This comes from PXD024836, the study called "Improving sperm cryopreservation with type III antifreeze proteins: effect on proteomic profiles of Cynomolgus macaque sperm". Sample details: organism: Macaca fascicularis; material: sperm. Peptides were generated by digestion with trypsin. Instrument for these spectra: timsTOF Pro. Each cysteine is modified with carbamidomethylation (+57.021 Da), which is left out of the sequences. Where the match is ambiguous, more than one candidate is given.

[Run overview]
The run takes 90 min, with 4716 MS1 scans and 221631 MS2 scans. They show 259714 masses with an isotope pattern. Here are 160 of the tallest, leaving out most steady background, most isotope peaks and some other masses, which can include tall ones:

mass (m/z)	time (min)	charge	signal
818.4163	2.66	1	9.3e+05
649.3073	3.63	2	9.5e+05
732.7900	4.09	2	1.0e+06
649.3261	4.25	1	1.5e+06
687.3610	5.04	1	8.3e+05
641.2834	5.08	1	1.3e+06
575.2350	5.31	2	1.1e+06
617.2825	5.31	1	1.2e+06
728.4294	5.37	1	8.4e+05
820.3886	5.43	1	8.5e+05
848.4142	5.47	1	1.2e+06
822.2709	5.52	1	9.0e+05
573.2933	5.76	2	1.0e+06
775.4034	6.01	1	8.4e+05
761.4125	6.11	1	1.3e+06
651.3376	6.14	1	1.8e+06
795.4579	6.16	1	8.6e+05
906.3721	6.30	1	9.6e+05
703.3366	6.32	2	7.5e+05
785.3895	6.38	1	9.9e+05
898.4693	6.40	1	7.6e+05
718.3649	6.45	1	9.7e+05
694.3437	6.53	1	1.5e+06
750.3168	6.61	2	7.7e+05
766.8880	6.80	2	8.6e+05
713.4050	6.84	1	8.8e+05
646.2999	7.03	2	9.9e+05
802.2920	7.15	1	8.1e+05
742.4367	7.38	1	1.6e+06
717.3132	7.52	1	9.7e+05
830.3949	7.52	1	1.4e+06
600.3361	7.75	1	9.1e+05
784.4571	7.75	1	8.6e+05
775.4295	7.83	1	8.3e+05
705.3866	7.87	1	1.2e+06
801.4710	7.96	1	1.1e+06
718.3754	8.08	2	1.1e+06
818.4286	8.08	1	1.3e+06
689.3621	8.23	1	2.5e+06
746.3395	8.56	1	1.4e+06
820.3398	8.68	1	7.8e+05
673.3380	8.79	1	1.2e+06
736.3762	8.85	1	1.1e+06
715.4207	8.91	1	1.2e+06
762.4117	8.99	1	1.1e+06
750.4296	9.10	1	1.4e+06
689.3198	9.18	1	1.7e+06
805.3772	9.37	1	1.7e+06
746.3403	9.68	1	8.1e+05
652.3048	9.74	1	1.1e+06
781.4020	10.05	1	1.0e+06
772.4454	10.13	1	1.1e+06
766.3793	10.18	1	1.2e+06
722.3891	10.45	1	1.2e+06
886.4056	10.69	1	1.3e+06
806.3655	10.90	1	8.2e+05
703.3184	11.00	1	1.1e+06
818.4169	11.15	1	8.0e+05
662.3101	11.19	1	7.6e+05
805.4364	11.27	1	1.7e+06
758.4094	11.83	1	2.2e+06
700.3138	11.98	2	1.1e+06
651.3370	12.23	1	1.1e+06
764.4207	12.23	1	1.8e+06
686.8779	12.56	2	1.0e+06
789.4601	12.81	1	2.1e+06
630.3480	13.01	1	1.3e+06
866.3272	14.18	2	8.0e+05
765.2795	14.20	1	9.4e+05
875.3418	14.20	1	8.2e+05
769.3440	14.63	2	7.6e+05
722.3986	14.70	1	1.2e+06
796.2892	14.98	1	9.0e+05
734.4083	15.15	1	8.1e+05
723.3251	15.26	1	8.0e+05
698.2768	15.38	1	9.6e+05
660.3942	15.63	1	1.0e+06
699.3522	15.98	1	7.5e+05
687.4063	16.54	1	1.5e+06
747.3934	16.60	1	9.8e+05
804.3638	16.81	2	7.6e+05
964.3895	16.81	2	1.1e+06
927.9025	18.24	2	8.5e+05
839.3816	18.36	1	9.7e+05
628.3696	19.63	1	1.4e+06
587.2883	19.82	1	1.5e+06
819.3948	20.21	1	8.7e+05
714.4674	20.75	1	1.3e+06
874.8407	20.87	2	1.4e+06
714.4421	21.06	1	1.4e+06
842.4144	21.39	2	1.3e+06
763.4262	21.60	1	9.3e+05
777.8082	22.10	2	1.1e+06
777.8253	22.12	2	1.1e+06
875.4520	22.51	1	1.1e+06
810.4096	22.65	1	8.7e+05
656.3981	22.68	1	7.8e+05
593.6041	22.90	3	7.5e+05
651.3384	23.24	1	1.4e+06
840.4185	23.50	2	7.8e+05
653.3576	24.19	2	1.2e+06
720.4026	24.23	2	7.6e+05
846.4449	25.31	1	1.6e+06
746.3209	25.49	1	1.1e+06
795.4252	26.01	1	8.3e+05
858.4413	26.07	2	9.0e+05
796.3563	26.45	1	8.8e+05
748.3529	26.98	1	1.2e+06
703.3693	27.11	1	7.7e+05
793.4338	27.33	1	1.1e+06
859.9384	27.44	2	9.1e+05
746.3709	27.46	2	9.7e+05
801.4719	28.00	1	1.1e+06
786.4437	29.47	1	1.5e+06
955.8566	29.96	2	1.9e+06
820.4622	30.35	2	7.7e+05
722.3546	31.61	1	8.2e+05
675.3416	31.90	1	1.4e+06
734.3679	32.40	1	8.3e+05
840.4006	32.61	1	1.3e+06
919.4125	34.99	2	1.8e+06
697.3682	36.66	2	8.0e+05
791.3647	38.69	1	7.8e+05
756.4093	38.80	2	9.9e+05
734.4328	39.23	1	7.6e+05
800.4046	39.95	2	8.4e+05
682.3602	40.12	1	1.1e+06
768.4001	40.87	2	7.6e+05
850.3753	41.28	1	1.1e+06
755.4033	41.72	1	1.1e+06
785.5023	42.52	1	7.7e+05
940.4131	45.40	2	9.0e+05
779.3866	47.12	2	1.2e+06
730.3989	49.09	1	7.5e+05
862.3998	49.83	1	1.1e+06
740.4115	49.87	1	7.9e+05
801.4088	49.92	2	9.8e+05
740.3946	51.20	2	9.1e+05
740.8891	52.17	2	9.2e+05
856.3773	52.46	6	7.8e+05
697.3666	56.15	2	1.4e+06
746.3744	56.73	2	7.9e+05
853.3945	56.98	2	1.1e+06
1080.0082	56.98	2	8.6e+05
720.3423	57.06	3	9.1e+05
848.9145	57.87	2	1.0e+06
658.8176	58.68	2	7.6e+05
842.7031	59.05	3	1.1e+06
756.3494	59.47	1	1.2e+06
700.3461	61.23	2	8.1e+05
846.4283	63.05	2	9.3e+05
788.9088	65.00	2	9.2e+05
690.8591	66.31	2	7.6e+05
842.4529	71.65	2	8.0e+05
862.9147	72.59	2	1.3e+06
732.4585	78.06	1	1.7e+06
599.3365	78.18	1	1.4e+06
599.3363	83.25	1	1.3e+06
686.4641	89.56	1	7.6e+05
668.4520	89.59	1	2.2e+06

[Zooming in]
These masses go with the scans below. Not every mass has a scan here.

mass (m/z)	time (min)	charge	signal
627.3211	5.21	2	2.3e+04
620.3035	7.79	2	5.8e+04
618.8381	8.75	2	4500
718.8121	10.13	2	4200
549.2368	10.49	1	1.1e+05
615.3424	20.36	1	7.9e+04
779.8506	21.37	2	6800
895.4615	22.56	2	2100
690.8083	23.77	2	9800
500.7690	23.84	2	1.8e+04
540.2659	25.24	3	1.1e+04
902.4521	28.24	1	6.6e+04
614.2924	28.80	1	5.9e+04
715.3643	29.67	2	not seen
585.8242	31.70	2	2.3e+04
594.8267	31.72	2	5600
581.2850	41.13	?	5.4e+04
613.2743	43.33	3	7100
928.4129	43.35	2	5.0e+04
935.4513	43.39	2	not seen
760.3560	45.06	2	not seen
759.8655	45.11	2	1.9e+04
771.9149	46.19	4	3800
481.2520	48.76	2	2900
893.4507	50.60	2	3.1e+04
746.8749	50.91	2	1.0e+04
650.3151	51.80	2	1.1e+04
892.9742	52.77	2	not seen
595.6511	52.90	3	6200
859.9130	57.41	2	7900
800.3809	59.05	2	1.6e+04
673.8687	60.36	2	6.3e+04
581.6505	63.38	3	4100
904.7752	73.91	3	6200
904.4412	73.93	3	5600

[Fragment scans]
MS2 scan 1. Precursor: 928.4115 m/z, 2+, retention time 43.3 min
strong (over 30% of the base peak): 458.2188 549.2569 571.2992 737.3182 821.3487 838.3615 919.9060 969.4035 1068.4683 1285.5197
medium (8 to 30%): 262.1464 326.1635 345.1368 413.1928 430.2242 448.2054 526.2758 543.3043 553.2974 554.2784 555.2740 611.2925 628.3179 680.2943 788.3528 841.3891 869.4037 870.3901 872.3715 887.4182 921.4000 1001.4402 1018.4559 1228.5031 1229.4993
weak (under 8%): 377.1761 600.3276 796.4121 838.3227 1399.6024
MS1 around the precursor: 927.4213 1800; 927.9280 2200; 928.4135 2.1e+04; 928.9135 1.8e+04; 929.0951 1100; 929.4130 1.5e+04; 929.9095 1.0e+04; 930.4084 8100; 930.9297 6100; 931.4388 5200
Marked peaks:
* 262.1464 = y2
* 326.1635 = b3-H2O
* 345.1368 = internal TEN
* 377.1761 = y3
* 430.2242 = a4
* 448.2054 = y4
* 458.2188 = b4
* 543.3043 = a5
* 549.2569 = y5
* 553.2974 = b5-H2O
* 554.2784 = b5-NH3
* 571.2992 = b5
* 600.3276 = a6
* 611.2925 = b6-NH3
* 628.3179 = b6
* 680.2943 = y6
* 737.3182 = y7
* 788.3528 = b7
* 821.3487 = y15++
* 838.3615 = y8
* 869.4037 = b8-H2O
* 870.3901 = b8-NH3
* 887.4182 = b8
* 919.9060 = prec-NH3++
* 969.4035 = y9
* 1001.4402 = b9-NH3
* 1018.4559 = b9
* 1068.4683 = y10
* 1228.5031 = y11
* 1229.4993 = y11 iso1
* 1285.5197 = y12
Rank 1: ITENIGCVMTGMTADSR [99%]

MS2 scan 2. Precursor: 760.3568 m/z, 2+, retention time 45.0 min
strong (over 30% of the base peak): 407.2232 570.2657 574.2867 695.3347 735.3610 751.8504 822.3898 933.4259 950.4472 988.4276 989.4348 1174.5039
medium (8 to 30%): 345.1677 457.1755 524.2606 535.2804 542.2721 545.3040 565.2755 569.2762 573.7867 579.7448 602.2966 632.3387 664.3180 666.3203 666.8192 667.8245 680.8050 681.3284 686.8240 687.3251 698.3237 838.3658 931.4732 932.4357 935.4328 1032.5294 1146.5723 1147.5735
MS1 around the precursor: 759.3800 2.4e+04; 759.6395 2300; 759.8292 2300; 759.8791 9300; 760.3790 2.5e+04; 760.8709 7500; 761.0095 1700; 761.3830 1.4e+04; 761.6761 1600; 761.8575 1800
Marked peaks: -
Rank 1: no reliable match

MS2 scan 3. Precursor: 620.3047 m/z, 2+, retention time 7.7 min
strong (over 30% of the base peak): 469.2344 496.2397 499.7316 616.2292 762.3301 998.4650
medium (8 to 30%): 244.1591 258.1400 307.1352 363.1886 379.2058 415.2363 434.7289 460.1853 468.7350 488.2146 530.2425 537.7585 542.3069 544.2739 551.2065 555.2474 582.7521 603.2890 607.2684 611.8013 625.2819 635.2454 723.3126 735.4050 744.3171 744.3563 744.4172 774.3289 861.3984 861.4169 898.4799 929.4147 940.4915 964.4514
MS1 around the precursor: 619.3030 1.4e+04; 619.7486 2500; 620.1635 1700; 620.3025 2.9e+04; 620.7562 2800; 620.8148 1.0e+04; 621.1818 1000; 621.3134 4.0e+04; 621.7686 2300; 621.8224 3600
Marked peaks:
* 258.1400 = y2-H2O
* 379.2058 = b3
* 496.2397 = y4
* 499.7316 = y8++
* 555.2474 = y9-NH3++
* 607.2684 = y5-H2O
* 611.8013 = prec-NH3++
* 625.2819 = y5
* 744.3171 = y6-H2O
* 762.3301 = y6
* 861.4169 = y7
* 964.4514 = b8
* 998.4650 = y8
Rank 1: LQHVHEGYEK [99%]

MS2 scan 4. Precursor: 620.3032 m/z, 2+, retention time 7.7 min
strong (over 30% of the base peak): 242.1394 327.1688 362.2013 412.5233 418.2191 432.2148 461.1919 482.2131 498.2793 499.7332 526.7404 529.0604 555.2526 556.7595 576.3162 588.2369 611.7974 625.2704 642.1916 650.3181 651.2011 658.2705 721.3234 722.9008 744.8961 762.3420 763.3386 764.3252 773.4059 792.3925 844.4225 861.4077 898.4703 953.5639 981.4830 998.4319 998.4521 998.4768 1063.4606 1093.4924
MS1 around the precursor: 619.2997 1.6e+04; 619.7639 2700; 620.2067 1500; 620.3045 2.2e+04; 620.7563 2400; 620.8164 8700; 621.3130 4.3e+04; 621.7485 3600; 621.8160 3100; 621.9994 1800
The same precursor as scan 3 and at about the same time. Recurring here: scan 3's y5, y6, y7, y8 and y8++.
Marked peaks:
* 499.7332 = y8++
* 555.2526 = y9-NH3++
* 611.7974 = prec-NH3++
* 625.2704 = y5
* 762.3420 = y6
* 861.4077 = y7
* 998.4768 = y8
* 1093.4924 = b9
Rank 1: LQHVHEGYEK [99%]

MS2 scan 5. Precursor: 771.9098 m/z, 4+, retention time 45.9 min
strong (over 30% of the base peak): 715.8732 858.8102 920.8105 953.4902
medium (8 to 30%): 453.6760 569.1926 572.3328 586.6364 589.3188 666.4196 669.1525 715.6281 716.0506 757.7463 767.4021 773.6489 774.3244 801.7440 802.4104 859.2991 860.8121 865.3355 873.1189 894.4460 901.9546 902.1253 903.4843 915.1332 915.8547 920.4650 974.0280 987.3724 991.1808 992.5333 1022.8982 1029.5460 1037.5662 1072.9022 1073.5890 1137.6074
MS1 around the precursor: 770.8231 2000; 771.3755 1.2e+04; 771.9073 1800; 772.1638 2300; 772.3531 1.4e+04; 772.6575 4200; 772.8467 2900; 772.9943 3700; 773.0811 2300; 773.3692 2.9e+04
Marked peaks:
* 589.3188 = y5
* 767.4021 = prec-H2O++++
* 903.4843 = y8
* 920.4650 = y26+++
* 953.4902 = y27+++
* 991.1808 = y28+++
* 1037.5662 = y19++
* 1073.5890 = y10
* 1137.6074 = y21++
Rank 1: ILVGSNVQEAQGWKPLPGHAVVSQSDVLR [30%]

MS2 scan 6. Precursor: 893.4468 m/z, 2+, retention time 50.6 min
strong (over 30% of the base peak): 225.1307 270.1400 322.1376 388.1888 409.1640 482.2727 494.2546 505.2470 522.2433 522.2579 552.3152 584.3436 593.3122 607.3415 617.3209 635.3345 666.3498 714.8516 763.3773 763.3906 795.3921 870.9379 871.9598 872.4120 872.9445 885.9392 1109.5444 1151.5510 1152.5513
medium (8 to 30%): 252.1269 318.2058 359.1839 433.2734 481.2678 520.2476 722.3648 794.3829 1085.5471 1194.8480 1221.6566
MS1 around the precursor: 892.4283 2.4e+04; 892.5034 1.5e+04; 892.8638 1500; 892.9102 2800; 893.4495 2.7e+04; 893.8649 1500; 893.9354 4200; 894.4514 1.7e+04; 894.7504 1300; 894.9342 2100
Marked peaks:
* 270.1400 = b3-H2O
* 318.2058 = y2
* 322.1376 = internal SAY
* 359.1839 = b4
* 481.2678 = y3
* 494.2546 = a5
* 520.2476 = internal NAYK(+43.01)
* 522.2579 = b5
* 552.3152 = y4
* 607.3415 = a6
* 617.3209 = b6-H2O
* 635.3345 = b6
* 666.3498 = y5
* 763.3906 = b7
* 795.3921 = y6
* 1151.5510 = y9
Rank 1: ISSAYLQDIENAYK(+43.01)K [80%]; alternatively ISSAYLQDIENAYKK(+43.01) [5%]
The peaks do not settle the modification site.

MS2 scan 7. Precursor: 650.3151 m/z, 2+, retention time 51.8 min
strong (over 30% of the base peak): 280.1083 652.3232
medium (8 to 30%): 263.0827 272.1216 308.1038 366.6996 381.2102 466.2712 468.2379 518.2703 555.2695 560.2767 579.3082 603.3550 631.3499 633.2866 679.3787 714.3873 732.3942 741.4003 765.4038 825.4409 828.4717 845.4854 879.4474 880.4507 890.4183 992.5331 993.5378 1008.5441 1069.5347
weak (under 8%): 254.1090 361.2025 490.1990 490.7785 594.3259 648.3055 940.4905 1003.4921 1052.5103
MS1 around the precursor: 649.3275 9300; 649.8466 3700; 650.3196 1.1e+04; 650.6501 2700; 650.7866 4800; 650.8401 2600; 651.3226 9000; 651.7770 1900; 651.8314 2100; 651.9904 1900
Marked peaks:
* 254.1090 = internal PSS-H2O
* 272.1216 = internal PSS
* 280.1083 = a2
* 308.1038 = b2
* 381.2102 = y3
* 468.2379 = y4
* 555.2695 = y5
* 648.3055 = b5
* 652.3232 = y6
* 765.4038 = y7
* 879.4474 = y8
* 880.4507 = y8 iso1
* 992.5331 = y9
Rank 1: CFLNLPSSFSK [99%]

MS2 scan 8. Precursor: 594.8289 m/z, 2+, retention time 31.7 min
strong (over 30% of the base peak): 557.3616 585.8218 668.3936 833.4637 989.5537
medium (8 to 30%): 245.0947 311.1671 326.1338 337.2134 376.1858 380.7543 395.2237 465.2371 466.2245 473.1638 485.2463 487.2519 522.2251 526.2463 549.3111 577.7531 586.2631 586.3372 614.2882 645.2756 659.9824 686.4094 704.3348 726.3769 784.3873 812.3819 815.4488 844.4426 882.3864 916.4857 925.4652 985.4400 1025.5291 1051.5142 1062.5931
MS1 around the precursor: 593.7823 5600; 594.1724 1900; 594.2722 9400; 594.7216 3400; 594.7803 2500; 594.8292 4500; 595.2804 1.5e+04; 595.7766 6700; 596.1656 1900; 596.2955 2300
Marked peaks:
* 376.1858 = internal VFE
* 485.2463 = b5-H2O
* 557.3616 = y5
* 585.8218 = prec-H2O++
* 614.2882 = b6-H2O
* 668.3936 = y6-H2O
* 686.4094 = y6
* 812.3819 = b8-H2O
* 833.4637 = y7
* 925.4652 = b9-H2O
* 989.5537 = y9
* 1025.5291 = b10-NH3
Rank 1: QAGVFEPTIVK [90%]

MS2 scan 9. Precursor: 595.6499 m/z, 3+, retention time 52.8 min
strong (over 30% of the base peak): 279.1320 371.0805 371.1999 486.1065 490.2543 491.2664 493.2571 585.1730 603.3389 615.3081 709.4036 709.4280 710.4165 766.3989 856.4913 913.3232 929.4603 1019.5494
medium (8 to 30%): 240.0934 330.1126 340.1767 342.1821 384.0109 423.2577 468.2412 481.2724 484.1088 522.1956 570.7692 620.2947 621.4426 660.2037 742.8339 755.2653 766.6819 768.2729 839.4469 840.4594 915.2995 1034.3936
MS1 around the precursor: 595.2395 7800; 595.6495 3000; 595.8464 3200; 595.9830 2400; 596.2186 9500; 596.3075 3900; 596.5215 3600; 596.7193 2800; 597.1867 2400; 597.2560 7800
Marked peaks:
* 371.1999 = y3-H2O
* 468.2412 = internal PIEQ
* 490.2543 = y4
* 603.3389 = y5
* 615.3081 = internal PIEQF
* 709.4280 = b6
* 766.3989 = y6
* 839.4469 = b7-NH3
* 856.4913 = b7
* 929.4603 = y7
* 1019.5494 = b8
Rank 1: KLPIEQFYYLTQNK [90%]

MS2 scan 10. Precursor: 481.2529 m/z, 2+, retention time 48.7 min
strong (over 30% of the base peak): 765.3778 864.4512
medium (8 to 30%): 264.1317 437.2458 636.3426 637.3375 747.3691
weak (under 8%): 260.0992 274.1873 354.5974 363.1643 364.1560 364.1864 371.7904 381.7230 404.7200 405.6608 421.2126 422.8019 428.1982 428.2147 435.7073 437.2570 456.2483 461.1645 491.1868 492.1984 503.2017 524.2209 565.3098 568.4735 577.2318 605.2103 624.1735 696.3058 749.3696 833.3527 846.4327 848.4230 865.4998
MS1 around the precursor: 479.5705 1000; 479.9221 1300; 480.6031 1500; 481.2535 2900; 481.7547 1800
Marked peaks:
* 274.1873 = y2
* 363.1643 = internal AQY
* 428.2147 = internal VEAQ
* 437.2458 = y3
* 565.3098 = y4
* 636.3426 = y5
* 747.3691 = y6-H2O
* 765.3778 = y6
* 846.4327 = y7-H2O
* 864.4512 = y7
Rank 1: PVEAQYVR [99%]

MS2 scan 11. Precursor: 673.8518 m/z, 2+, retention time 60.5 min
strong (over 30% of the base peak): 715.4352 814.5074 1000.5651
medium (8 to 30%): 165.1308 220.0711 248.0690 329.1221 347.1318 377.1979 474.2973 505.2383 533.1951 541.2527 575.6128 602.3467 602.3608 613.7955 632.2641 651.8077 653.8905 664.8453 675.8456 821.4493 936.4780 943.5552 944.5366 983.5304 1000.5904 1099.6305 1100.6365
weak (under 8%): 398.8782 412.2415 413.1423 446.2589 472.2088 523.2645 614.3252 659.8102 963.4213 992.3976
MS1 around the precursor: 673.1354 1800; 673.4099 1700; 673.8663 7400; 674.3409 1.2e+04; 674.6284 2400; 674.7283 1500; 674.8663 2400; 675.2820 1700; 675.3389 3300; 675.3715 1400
Marked peaks:
* 220.0711 = a2
* 248.0690 = b2
* 329.1221 = b3-H2O
* 347.1318 = b3
* 474.2973 = y4
* 533.1951 = b5
* 602.3608 = y5
* 632.2641 = b6
* 664.8453 = prec-H2O++
* 715.4352 = y6
* 814.5074 = y7
* 943.5552 = y8
* 983.5304 = y9-NH3
* 1000.5904 = y9
* 1099.6305 = y10
* 1100.6365 = y10 iso1
Rank 1: CSVGEVLQSVLR [99%]

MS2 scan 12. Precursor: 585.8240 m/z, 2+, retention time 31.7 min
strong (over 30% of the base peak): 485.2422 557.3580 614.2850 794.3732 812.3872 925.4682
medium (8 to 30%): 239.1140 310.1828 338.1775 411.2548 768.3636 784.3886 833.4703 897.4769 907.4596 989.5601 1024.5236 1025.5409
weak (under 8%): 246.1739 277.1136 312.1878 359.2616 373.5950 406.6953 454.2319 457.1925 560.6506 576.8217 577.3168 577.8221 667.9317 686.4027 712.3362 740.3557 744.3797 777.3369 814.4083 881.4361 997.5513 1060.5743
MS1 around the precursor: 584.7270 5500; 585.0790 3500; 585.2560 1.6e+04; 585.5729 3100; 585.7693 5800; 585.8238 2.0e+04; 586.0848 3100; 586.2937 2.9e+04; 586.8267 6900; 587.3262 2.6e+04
Marked peaks: -
Rank 1: unknown

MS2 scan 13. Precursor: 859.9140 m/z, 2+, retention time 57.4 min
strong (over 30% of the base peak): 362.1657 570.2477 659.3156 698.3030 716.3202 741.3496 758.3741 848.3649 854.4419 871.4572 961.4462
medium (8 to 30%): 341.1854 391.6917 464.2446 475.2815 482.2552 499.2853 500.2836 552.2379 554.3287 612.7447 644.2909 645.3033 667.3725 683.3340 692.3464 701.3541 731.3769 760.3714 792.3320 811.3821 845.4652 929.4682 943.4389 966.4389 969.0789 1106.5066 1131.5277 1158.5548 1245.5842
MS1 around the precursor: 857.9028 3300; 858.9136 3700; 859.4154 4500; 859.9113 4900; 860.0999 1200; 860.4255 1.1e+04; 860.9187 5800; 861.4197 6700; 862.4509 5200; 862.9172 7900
Marked peaks:
* 362.1657 = y4
* 482.2552 = b5-NH3
* 499.2853 = b5
* 659.3156 = b6
* 716.3202 = y8-H2O
* 741.3496 = b7-NH3
* 758.3741 = b7
* 848.3649 = y10
* 854.4419 = b8-NH3
* 871.4572 = b8
* 943.4389 = y11-H2O
* 961.4462 = y11
Rank 1: GITNLCVIGGDGSLTGAN [90%]

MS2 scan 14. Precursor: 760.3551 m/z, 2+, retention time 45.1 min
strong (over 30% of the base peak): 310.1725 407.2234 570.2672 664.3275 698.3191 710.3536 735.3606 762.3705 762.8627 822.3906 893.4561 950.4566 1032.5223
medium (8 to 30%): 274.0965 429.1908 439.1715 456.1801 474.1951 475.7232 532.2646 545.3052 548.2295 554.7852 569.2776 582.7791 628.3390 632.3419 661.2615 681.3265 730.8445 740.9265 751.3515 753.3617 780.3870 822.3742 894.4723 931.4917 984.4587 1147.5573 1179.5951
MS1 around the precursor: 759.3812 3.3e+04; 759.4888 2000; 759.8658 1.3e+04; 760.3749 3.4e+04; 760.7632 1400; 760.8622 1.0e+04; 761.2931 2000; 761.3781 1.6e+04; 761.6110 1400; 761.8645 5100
Marked peaks: -
Rank 1: unidentified

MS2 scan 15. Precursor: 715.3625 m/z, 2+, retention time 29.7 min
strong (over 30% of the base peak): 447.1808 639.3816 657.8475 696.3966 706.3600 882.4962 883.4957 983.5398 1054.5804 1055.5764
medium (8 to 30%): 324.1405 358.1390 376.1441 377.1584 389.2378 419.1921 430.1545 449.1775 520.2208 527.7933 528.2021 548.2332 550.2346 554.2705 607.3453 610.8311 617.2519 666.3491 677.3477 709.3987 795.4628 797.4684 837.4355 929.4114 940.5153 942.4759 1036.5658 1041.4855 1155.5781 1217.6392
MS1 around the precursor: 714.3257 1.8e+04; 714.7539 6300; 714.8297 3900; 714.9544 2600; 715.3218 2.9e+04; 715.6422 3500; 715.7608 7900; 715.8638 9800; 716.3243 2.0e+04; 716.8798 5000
Marked peaks:
* 358.1390 = b3-H2O
* 376.1441 = b3
* 389.2378 = y3
* 447.1808 = b4
* 527.7933 = y10++
* 548.2332 = b5
* 617.2519 = b6-H2O
* 639.3816 = y5
* 657.8475 = y12++
* 696.3966 = y6
* 706.3600 = prec-H2O++
* 795.4628 = y7
* 882.4962 = y8
* 983.5398 = y9
* 1036.5658 = y10-H2O
* 1041.4855 = b10
* 1054.5804 = y10
* 1217.6392 = y11
Rank 1: DPYATSVGHLIEK [99%]

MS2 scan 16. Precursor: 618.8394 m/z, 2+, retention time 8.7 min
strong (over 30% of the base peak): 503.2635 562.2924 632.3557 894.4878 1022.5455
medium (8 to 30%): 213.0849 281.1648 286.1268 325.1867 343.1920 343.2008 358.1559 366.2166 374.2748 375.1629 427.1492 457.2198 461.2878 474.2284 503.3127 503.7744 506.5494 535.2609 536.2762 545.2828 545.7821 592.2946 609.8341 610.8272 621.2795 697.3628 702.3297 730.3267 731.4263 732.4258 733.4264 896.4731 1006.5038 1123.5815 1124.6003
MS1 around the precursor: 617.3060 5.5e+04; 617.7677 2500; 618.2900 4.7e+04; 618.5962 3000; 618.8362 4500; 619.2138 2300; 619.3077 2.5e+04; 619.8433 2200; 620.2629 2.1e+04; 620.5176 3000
Marked peaks:
* 325.1867 = b3-H2O
* 343.2008 = b3
* 358.1559 = internal VEE
* 366.2166 = y6++
* 374.2748 = y3
* 503.2635 = y8-NH3++
* 503.3127 = y4
* 545.7821 = b9++
* 562.2924 = y9++
* 609.8341 = prec-H2O++
* 632.3557 = y5
* 731.4263 = y6
* 894.4878 = y7
* 1022.5455 = y8
* 1123.5815 = y9
Rank 1: ITQYVEEVKK [99%]

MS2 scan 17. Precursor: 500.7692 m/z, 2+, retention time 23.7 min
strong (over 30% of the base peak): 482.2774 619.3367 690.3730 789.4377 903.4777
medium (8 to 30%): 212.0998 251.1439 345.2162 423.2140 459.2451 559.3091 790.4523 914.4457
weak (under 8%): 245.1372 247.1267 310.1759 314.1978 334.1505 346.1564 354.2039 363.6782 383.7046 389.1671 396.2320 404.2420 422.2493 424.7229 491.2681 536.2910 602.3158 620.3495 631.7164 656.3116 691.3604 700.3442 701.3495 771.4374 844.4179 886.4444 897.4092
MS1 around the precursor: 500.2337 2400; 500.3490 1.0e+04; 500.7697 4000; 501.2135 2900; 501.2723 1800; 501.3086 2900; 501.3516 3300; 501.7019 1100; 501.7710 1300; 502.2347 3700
Marked peaks:
* 212.0998 = b2
* 310.1759 = y5++
* 345.2162 = y3
* 346.1564 = internal AHH
* 482.2774 = y4
* 602.3158 = y5-NH3
* 619.3367 = y5
* 656.3116 = b6
* 690.3730 = y6
* 789.4377 = y7
* 886.4444 = y8-NH3
* 903.4777 = y8
Rank 1: PNVAHHLGR [99%]

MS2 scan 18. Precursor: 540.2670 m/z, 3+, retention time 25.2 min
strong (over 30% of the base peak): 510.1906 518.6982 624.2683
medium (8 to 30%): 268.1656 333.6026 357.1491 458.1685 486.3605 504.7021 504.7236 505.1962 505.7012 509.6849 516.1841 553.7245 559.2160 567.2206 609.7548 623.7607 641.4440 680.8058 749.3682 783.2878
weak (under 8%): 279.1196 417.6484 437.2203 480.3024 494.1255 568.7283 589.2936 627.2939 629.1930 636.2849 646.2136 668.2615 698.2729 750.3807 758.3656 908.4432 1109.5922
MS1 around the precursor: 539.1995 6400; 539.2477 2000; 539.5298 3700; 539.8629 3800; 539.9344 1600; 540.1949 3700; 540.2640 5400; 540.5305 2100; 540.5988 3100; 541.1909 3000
Marked peaks: -
Rank 1: unassigned

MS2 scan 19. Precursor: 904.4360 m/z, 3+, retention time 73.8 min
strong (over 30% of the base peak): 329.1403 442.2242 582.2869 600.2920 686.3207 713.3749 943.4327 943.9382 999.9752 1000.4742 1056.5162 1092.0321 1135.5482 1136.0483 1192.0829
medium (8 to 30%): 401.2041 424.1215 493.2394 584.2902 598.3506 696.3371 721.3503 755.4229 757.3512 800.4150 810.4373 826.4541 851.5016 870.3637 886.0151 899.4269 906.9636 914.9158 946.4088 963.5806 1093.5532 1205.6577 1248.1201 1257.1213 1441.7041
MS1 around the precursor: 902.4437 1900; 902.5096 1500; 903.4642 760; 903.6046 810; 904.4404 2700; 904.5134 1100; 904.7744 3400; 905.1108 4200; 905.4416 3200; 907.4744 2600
Marked peaks:
* 329.1403 = b3
* 442.2242 = b4
* 582.2869 = b6-H2O
* 600.2920 = b6
* 686.3207 = y6
* 713.3749 = b7
* 826.4541 = b8
* 914.9158 = y16++
* 943.4327 = y17++
* 943.9382 = y17++ iso1
* 999.9752 = y18++
* 1000.4742 = y18++ iso1
* 1056.5162 = y19++
* 1092.0321 = y20++
* 1135.5482 = y21++
* 1136.0483 = y21++ iso1
* 1192.0829 = y22++
Rank 1: AQELSALLGCEVDADQVILSHSPMK [90%]

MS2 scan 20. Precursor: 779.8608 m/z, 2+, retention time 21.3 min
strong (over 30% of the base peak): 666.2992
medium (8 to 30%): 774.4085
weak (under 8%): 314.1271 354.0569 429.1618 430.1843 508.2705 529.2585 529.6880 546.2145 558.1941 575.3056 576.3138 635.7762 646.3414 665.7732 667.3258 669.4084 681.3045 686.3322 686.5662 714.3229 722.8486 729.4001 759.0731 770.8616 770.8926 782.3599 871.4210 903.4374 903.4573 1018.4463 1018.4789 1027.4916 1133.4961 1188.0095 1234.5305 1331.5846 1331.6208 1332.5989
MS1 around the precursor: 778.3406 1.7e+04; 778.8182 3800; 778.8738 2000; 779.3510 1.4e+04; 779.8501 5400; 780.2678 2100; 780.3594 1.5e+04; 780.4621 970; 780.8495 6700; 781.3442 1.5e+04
Marked peaks:
* 429.1618 = internal PTDD
* 575.3056 = y5
* 646.3414 = y6
* 666.2992 = y12++
* 714.3229 = y13-NH3++
* 722.8486 = y13++
* 770.8616 = prec-H2O++
* 774.4085 = y7
* 903.4573 = y8
* 1018.4789 = y9
* 1133.4961 = y10
* 1234.5305 = y11
* 1331.6208 = y12
Rank 1: GGIPTDDEQATGLER [99%]

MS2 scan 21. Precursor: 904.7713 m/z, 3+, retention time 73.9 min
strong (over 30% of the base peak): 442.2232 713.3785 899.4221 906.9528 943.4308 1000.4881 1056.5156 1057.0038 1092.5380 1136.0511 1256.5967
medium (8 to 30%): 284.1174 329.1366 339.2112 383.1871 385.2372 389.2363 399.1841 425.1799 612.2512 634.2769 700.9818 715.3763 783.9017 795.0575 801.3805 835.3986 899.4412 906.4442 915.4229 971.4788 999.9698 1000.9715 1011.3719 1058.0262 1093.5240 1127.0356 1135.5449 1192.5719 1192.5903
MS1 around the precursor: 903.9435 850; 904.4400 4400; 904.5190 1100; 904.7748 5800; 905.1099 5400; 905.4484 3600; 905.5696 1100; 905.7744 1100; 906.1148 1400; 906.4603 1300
Relative to scan 19, this peptide measures about 1.01 Da heavier. Shared peaks include scan 19's b4 and b7. Moved by the same mass, divided by the ion's charge: scan 19's y16++ to 915.4229, y18++ to 1000.4881, y19++ to 1057.0038, y20++ to 1092.5380, y21++ to 1136.0511.
Marked peaks:
* 442.2232 = b4
* 713.3785 = b7
* 835.3986 = y15++
* 915.4229 = y16++
* 1000.4881 = y18++
* 1057.0038 = y19++
* 1092.5380 = y20++
* 1127.0356 = y21-H2O++
* 1136.0511 = y21++
* 1192.5903 = y22++
Rank 1: AQELSALLGCEVDADQ(+0.98)VILSHSPMK [70%]

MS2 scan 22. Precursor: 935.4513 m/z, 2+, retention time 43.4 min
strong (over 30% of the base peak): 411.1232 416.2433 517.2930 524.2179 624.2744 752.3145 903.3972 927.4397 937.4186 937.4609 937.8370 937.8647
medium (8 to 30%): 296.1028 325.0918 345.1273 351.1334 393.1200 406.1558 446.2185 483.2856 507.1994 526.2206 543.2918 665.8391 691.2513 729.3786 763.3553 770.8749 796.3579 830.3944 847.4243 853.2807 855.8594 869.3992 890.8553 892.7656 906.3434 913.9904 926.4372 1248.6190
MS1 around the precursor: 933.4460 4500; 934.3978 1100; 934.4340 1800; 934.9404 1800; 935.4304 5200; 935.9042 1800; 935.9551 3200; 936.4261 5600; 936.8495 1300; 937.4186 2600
Marked peaks:
* 296.1028 = a2
* 393.1200 = b3-H2O
* 416.2433 = y4
* 517.2930 = y5
* 524.2179 = b4
* 752.3145 = b6
* 926.4372 = prec-H2O++
Rank 1: CYSIVENTCIITPTAK [50%]

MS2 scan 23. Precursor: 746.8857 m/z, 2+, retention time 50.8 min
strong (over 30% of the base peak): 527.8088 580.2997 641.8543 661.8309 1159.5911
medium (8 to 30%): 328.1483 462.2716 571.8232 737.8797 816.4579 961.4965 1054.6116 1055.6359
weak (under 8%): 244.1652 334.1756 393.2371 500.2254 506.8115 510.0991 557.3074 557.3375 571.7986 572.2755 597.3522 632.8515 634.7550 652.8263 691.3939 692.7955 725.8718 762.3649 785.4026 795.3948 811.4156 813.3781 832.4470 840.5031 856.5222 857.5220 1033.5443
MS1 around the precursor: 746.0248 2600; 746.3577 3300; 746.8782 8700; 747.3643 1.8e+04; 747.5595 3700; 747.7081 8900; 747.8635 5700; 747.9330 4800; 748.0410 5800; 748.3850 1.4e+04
Marked peaks:
* 328.1483 = internal PTE
* 334.1756 = b3
* 462.2716 = y4
* 580.2997 = y10++
* 652.8263 = y11-H2O++
* 661.8309 = y11++
* 737.8797 = prec-H2O++
* 832.4470 = y7
* 961.4965 = y8
* 1159.5911 = y10
Rank 1: GLYPTEEIQIAMK [90%]

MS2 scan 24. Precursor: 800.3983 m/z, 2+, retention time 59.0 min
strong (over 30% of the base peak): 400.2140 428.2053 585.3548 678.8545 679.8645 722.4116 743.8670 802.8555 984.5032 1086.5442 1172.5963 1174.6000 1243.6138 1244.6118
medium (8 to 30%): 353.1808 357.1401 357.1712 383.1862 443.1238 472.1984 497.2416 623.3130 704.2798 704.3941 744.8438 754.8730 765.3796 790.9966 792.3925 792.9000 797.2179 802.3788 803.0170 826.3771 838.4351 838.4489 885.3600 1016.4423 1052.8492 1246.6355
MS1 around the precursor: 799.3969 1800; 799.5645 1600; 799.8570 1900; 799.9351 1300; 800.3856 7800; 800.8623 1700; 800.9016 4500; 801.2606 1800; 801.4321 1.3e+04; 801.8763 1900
Marked peaks:
* 357.1712 = b4
* 400.2140 = a5
* 428.2053 = b5
* 585.3548 = y5
* 678.8545 = y12++
* 704.3941 = y6-H2O
* 722.4116 = y6
* 984.5032 = y8
* 1243.6138 = y11
* 1244.6118 = y11 iso1
Rank 1: GGEIASTFDHPELVK [90%]

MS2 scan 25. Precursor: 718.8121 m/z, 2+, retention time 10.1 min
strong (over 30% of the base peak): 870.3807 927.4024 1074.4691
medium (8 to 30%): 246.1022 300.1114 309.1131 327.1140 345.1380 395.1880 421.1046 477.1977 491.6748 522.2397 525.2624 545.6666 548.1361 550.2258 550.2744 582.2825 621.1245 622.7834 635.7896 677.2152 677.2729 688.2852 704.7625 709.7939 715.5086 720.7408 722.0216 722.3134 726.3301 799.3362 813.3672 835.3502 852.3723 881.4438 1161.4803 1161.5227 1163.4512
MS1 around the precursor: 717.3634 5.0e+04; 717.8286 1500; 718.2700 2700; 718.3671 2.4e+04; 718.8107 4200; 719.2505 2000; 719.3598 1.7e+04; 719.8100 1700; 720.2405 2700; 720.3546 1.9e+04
Marked peaks:
* 345.1380 = b4-H2O
* 525.2624 = y5
* 582.2825 = y6
* 622.7834 = y14-H2O++
* 709.7939 = prec-H2O++
* 726.3301 = y8
* 813.3672 = y9
* 852.3723 = y10-H2O
* 870.3807 = y10
* 927.4024 = y11
* 1074.4691 = y12
* 1161.5227 = y13
Rank 1: SSTSFGGSGSGSSGFK [99%]

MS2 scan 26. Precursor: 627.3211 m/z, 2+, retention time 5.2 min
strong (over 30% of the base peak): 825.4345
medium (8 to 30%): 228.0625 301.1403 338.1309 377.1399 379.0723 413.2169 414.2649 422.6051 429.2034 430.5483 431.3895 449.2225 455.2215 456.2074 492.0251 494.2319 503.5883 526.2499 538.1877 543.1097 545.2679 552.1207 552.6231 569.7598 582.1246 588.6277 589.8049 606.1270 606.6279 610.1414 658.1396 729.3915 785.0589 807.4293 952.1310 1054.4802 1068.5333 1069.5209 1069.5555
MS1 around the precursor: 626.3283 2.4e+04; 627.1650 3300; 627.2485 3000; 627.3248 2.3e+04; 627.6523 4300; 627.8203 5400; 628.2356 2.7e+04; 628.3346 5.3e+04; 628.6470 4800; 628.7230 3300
Marked peaks:
* 413.2169 = y8++
* 414.2649 = y4
* 429.2034 = b4
* 456.2074 = b9++
* 526.2499 = y10-NH3++
* 589.8049 = y11-H2O++
* 807.4293 = y8-H2O
* 825.4345 = y8
Rank 1: GKDQPEANAPVK [90%]

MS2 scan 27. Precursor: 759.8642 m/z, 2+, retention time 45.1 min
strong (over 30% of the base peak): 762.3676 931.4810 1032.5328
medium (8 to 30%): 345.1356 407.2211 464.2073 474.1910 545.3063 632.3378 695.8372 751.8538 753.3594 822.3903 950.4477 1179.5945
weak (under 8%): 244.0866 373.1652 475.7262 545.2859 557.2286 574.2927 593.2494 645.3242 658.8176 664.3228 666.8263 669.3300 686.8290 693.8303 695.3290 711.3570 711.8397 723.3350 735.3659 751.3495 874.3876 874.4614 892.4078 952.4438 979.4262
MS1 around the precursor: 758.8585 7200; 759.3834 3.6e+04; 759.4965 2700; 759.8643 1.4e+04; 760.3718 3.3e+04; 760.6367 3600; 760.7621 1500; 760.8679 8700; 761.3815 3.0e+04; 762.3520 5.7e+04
Marked peaks:
* 373.1652 = b2
* 407.2211 = y3
* 475.7262 = y8++
* 664.3228 = y5
* 666.8263 = y11++
* 735.3659 = y6
* 751.3495 = prec-NH3++
* 751.8538 = prec-NH3++ iso1
* 822.3903 = y7
* 950.4477 = y8
Rank 1: WWT(-18.01)IQSAEQPYK [90%]

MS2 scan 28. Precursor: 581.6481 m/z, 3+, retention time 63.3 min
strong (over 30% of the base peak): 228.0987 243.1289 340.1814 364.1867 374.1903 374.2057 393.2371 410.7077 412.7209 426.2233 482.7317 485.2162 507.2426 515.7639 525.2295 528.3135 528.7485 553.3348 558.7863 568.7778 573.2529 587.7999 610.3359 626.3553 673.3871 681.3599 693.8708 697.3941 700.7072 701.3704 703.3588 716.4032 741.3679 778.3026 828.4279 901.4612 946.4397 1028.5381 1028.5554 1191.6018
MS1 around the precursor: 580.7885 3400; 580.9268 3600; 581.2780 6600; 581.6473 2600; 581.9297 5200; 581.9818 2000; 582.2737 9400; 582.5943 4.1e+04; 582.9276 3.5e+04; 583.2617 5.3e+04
Marked peaks:
* 243.1289 = b2
* 374.2057 = internal PLY
* 587.7999 = y10-NH3++
* 626.3553 = y5
* 697.3941 = y6
* 701.3704 = y12++
* 828.4279 = y7
* 1028.5554 = y9
* 1191.6018 = y10
Rank 1: IEVPLYSLMAQTHLK [90%]

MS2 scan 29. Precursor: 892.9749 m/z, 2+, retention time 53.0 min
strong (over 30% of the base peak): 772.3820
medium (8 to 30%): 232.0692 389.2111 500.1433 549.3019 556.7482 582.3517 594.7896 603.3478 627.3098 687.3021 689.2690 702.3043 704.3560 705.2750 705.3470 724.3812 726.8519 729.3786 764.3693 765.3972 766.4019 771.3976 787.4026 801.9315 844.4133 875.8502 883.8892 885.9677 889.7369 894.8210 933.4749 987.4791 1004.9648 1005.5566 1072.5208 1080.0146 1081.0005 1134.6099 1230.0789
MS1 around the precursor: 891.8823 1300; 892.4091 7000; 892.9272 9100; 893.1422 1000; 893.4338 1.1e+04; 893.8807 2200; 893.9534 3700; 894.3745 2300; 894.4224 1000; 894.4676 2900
Marked peaks:
* 389.2111 = y3
* 603.3478 = y5
* 766.4019 = y6
* 772.3820 = y12++
Rank 1: KLPIEQFYYLTQNK [90%]

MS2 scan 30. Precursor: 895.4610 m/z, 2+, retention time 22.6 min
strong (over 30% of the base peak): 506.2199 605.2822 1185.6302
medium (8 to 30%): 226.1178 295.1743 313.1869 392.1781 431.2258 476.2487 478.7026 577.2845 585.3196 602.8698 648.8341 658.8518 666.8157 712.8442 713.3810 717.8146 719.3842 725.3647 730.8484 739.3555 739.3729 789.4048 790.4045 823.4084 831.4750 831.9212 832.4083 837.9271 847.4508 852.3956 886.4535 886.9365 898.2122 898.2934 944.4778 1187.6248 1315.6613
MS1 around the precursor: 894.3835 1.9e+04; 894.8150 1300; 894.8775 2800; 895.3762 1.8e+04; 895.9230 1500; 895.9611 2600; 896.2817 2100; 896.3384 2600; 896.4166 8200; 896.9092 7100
Marked peaks:
* 295.1743 = b3-H2O
* 313.1869 = b3
* 392.1781 = internal VYE
* 476.2487 = b4
* 506.2199 = internal NVYE
* 605.2822 = b5
* 648.8341 = y11-H2O++
* 719.3842 = y6
* 730.8484 = y12-NH3++
* 739.3729 = y12++
* 847.4508 = y7
* 886.4535 = prec-H2O++
* 886.9365 = prec-NH3++
* 1185.6302 = y10
Rank 1: VNVYEPQLQHHVAQK [40%]

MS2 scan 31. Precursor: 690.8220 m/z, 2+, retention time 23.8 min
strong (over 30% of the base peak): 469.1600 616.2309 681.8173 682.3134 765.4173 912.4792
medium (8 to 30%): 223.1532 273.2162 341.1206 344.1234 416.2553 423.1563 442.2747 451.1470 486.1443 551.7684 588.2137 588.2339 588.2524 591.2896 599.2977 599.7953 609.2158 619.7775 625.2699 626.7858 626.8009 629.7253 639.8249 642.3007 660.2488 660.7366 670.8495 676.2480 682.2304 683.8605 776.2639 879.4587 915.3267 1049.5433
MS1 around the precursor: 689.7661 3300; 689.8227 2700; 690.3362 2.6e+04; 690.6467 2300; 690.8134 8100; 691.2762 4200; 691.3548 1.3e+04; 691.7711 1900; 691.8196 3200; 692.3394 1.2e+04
Marked peaks:
* 416.2553 = y3
* 451.1470 = b4-H2O
* 469.1600 = b4
* 588.2339 = a5
* 616.2309 = b5
* 681.8173 = prec-H2O++
* 682.3134 = prec-NH3++
* 765.4173 = y6
* 912.4792 = y7
* 1049.5433 = y8
Rank 1: ESDHFSYVQLR [70%]

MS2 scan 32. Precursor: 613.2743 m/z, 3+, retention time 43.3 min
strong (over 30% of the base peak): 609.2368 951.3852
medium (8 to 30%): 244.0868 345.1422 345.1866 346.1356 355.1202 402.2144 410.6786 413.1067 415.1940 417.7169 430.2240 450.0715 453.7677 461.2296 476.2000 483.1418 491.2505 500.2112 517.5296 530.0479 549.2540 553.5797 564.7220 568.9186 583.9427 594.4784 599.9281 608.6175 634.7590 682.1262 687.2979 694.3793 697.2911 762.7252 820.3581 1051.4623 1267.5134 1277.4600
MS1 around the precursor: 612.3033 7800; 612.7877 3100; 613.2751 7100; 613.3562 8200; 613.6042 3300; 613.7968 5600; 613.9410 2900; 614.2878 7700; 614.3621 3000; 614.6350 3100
Marked peaks:
* 410.6786 = y8++
* 476.2000 = y9++
* 549.2540 = y5
* 820.3581 = y8
* 951.3852 = y9
* 1267.5134 = y12
Rank 1: ITENIGCVMT(-18.01)GMTADSR [35%]

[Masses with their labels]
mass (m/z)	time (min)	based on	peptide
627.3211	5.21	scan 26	GKDQPEANAPVK
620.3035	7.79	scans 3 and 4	LQHVHEGYEK
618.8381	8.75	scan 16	ITQYVEEVKK
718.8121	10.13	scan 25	SSTSFGGSGSGSSGFK
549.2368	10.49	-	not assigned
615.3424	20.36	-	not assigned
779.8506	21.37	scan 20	GGIPTDDEQATGLER
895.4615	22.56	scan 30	VNVYEPQLQHHVAQK (only a guess)
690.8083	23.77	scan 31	ESDHFSYVQLR (uncertain)
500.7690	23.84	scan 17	PNVAHHLGR
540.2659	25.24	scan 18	not assigned
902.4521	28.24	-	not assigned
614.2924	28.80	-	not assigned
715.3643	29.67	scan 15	DPYATSVGHLIEK
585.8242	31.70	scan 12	not assigned
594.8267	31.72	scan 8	QAGVFEPTIVK
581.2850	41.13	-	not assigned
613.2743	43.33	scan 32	ITENIGCVMT(-18.01)GMTADSR (only a guess)
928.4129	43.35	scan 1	ITENIGCVMTGMTADSR
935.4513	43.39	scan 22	CYSIVENTCIITPTAK (uncertain)
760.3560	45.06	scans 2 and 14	not assigned
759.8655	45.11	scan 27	WWT(-18.01)IQSAEQPYK
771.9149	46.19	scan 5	ILVGSNVQEAQGWKPLPGHAVVSQSDVLR (only a guess)
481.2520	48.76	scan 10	PVEAQYVR
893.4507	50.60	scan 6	ISSAYLQDIENAYK(+43.01)K (site uncertain)
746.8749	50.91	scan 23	GLYPTEEIQIAMK
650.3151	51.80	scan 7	CFLNLPSSFSK
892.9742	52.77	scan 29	KLPIEQFYYLTQNK
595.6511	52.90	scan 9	KLPIEQFYYLTQNK
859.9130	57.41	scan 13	GITNLCVIGGDGSLTGAN
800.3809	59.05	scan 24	GGEIASTFDHPELVK
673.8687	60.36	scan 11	CSVGEVLQSVLR
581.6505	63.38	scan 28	IEVPLYSLMAQTHLK
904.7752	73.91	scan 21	AQELSALLGCEVDADQ(+0.98)VILSHSPMK (uncertain)
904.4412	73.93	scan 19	AQELSALLGCEVDADQVILSHSPMK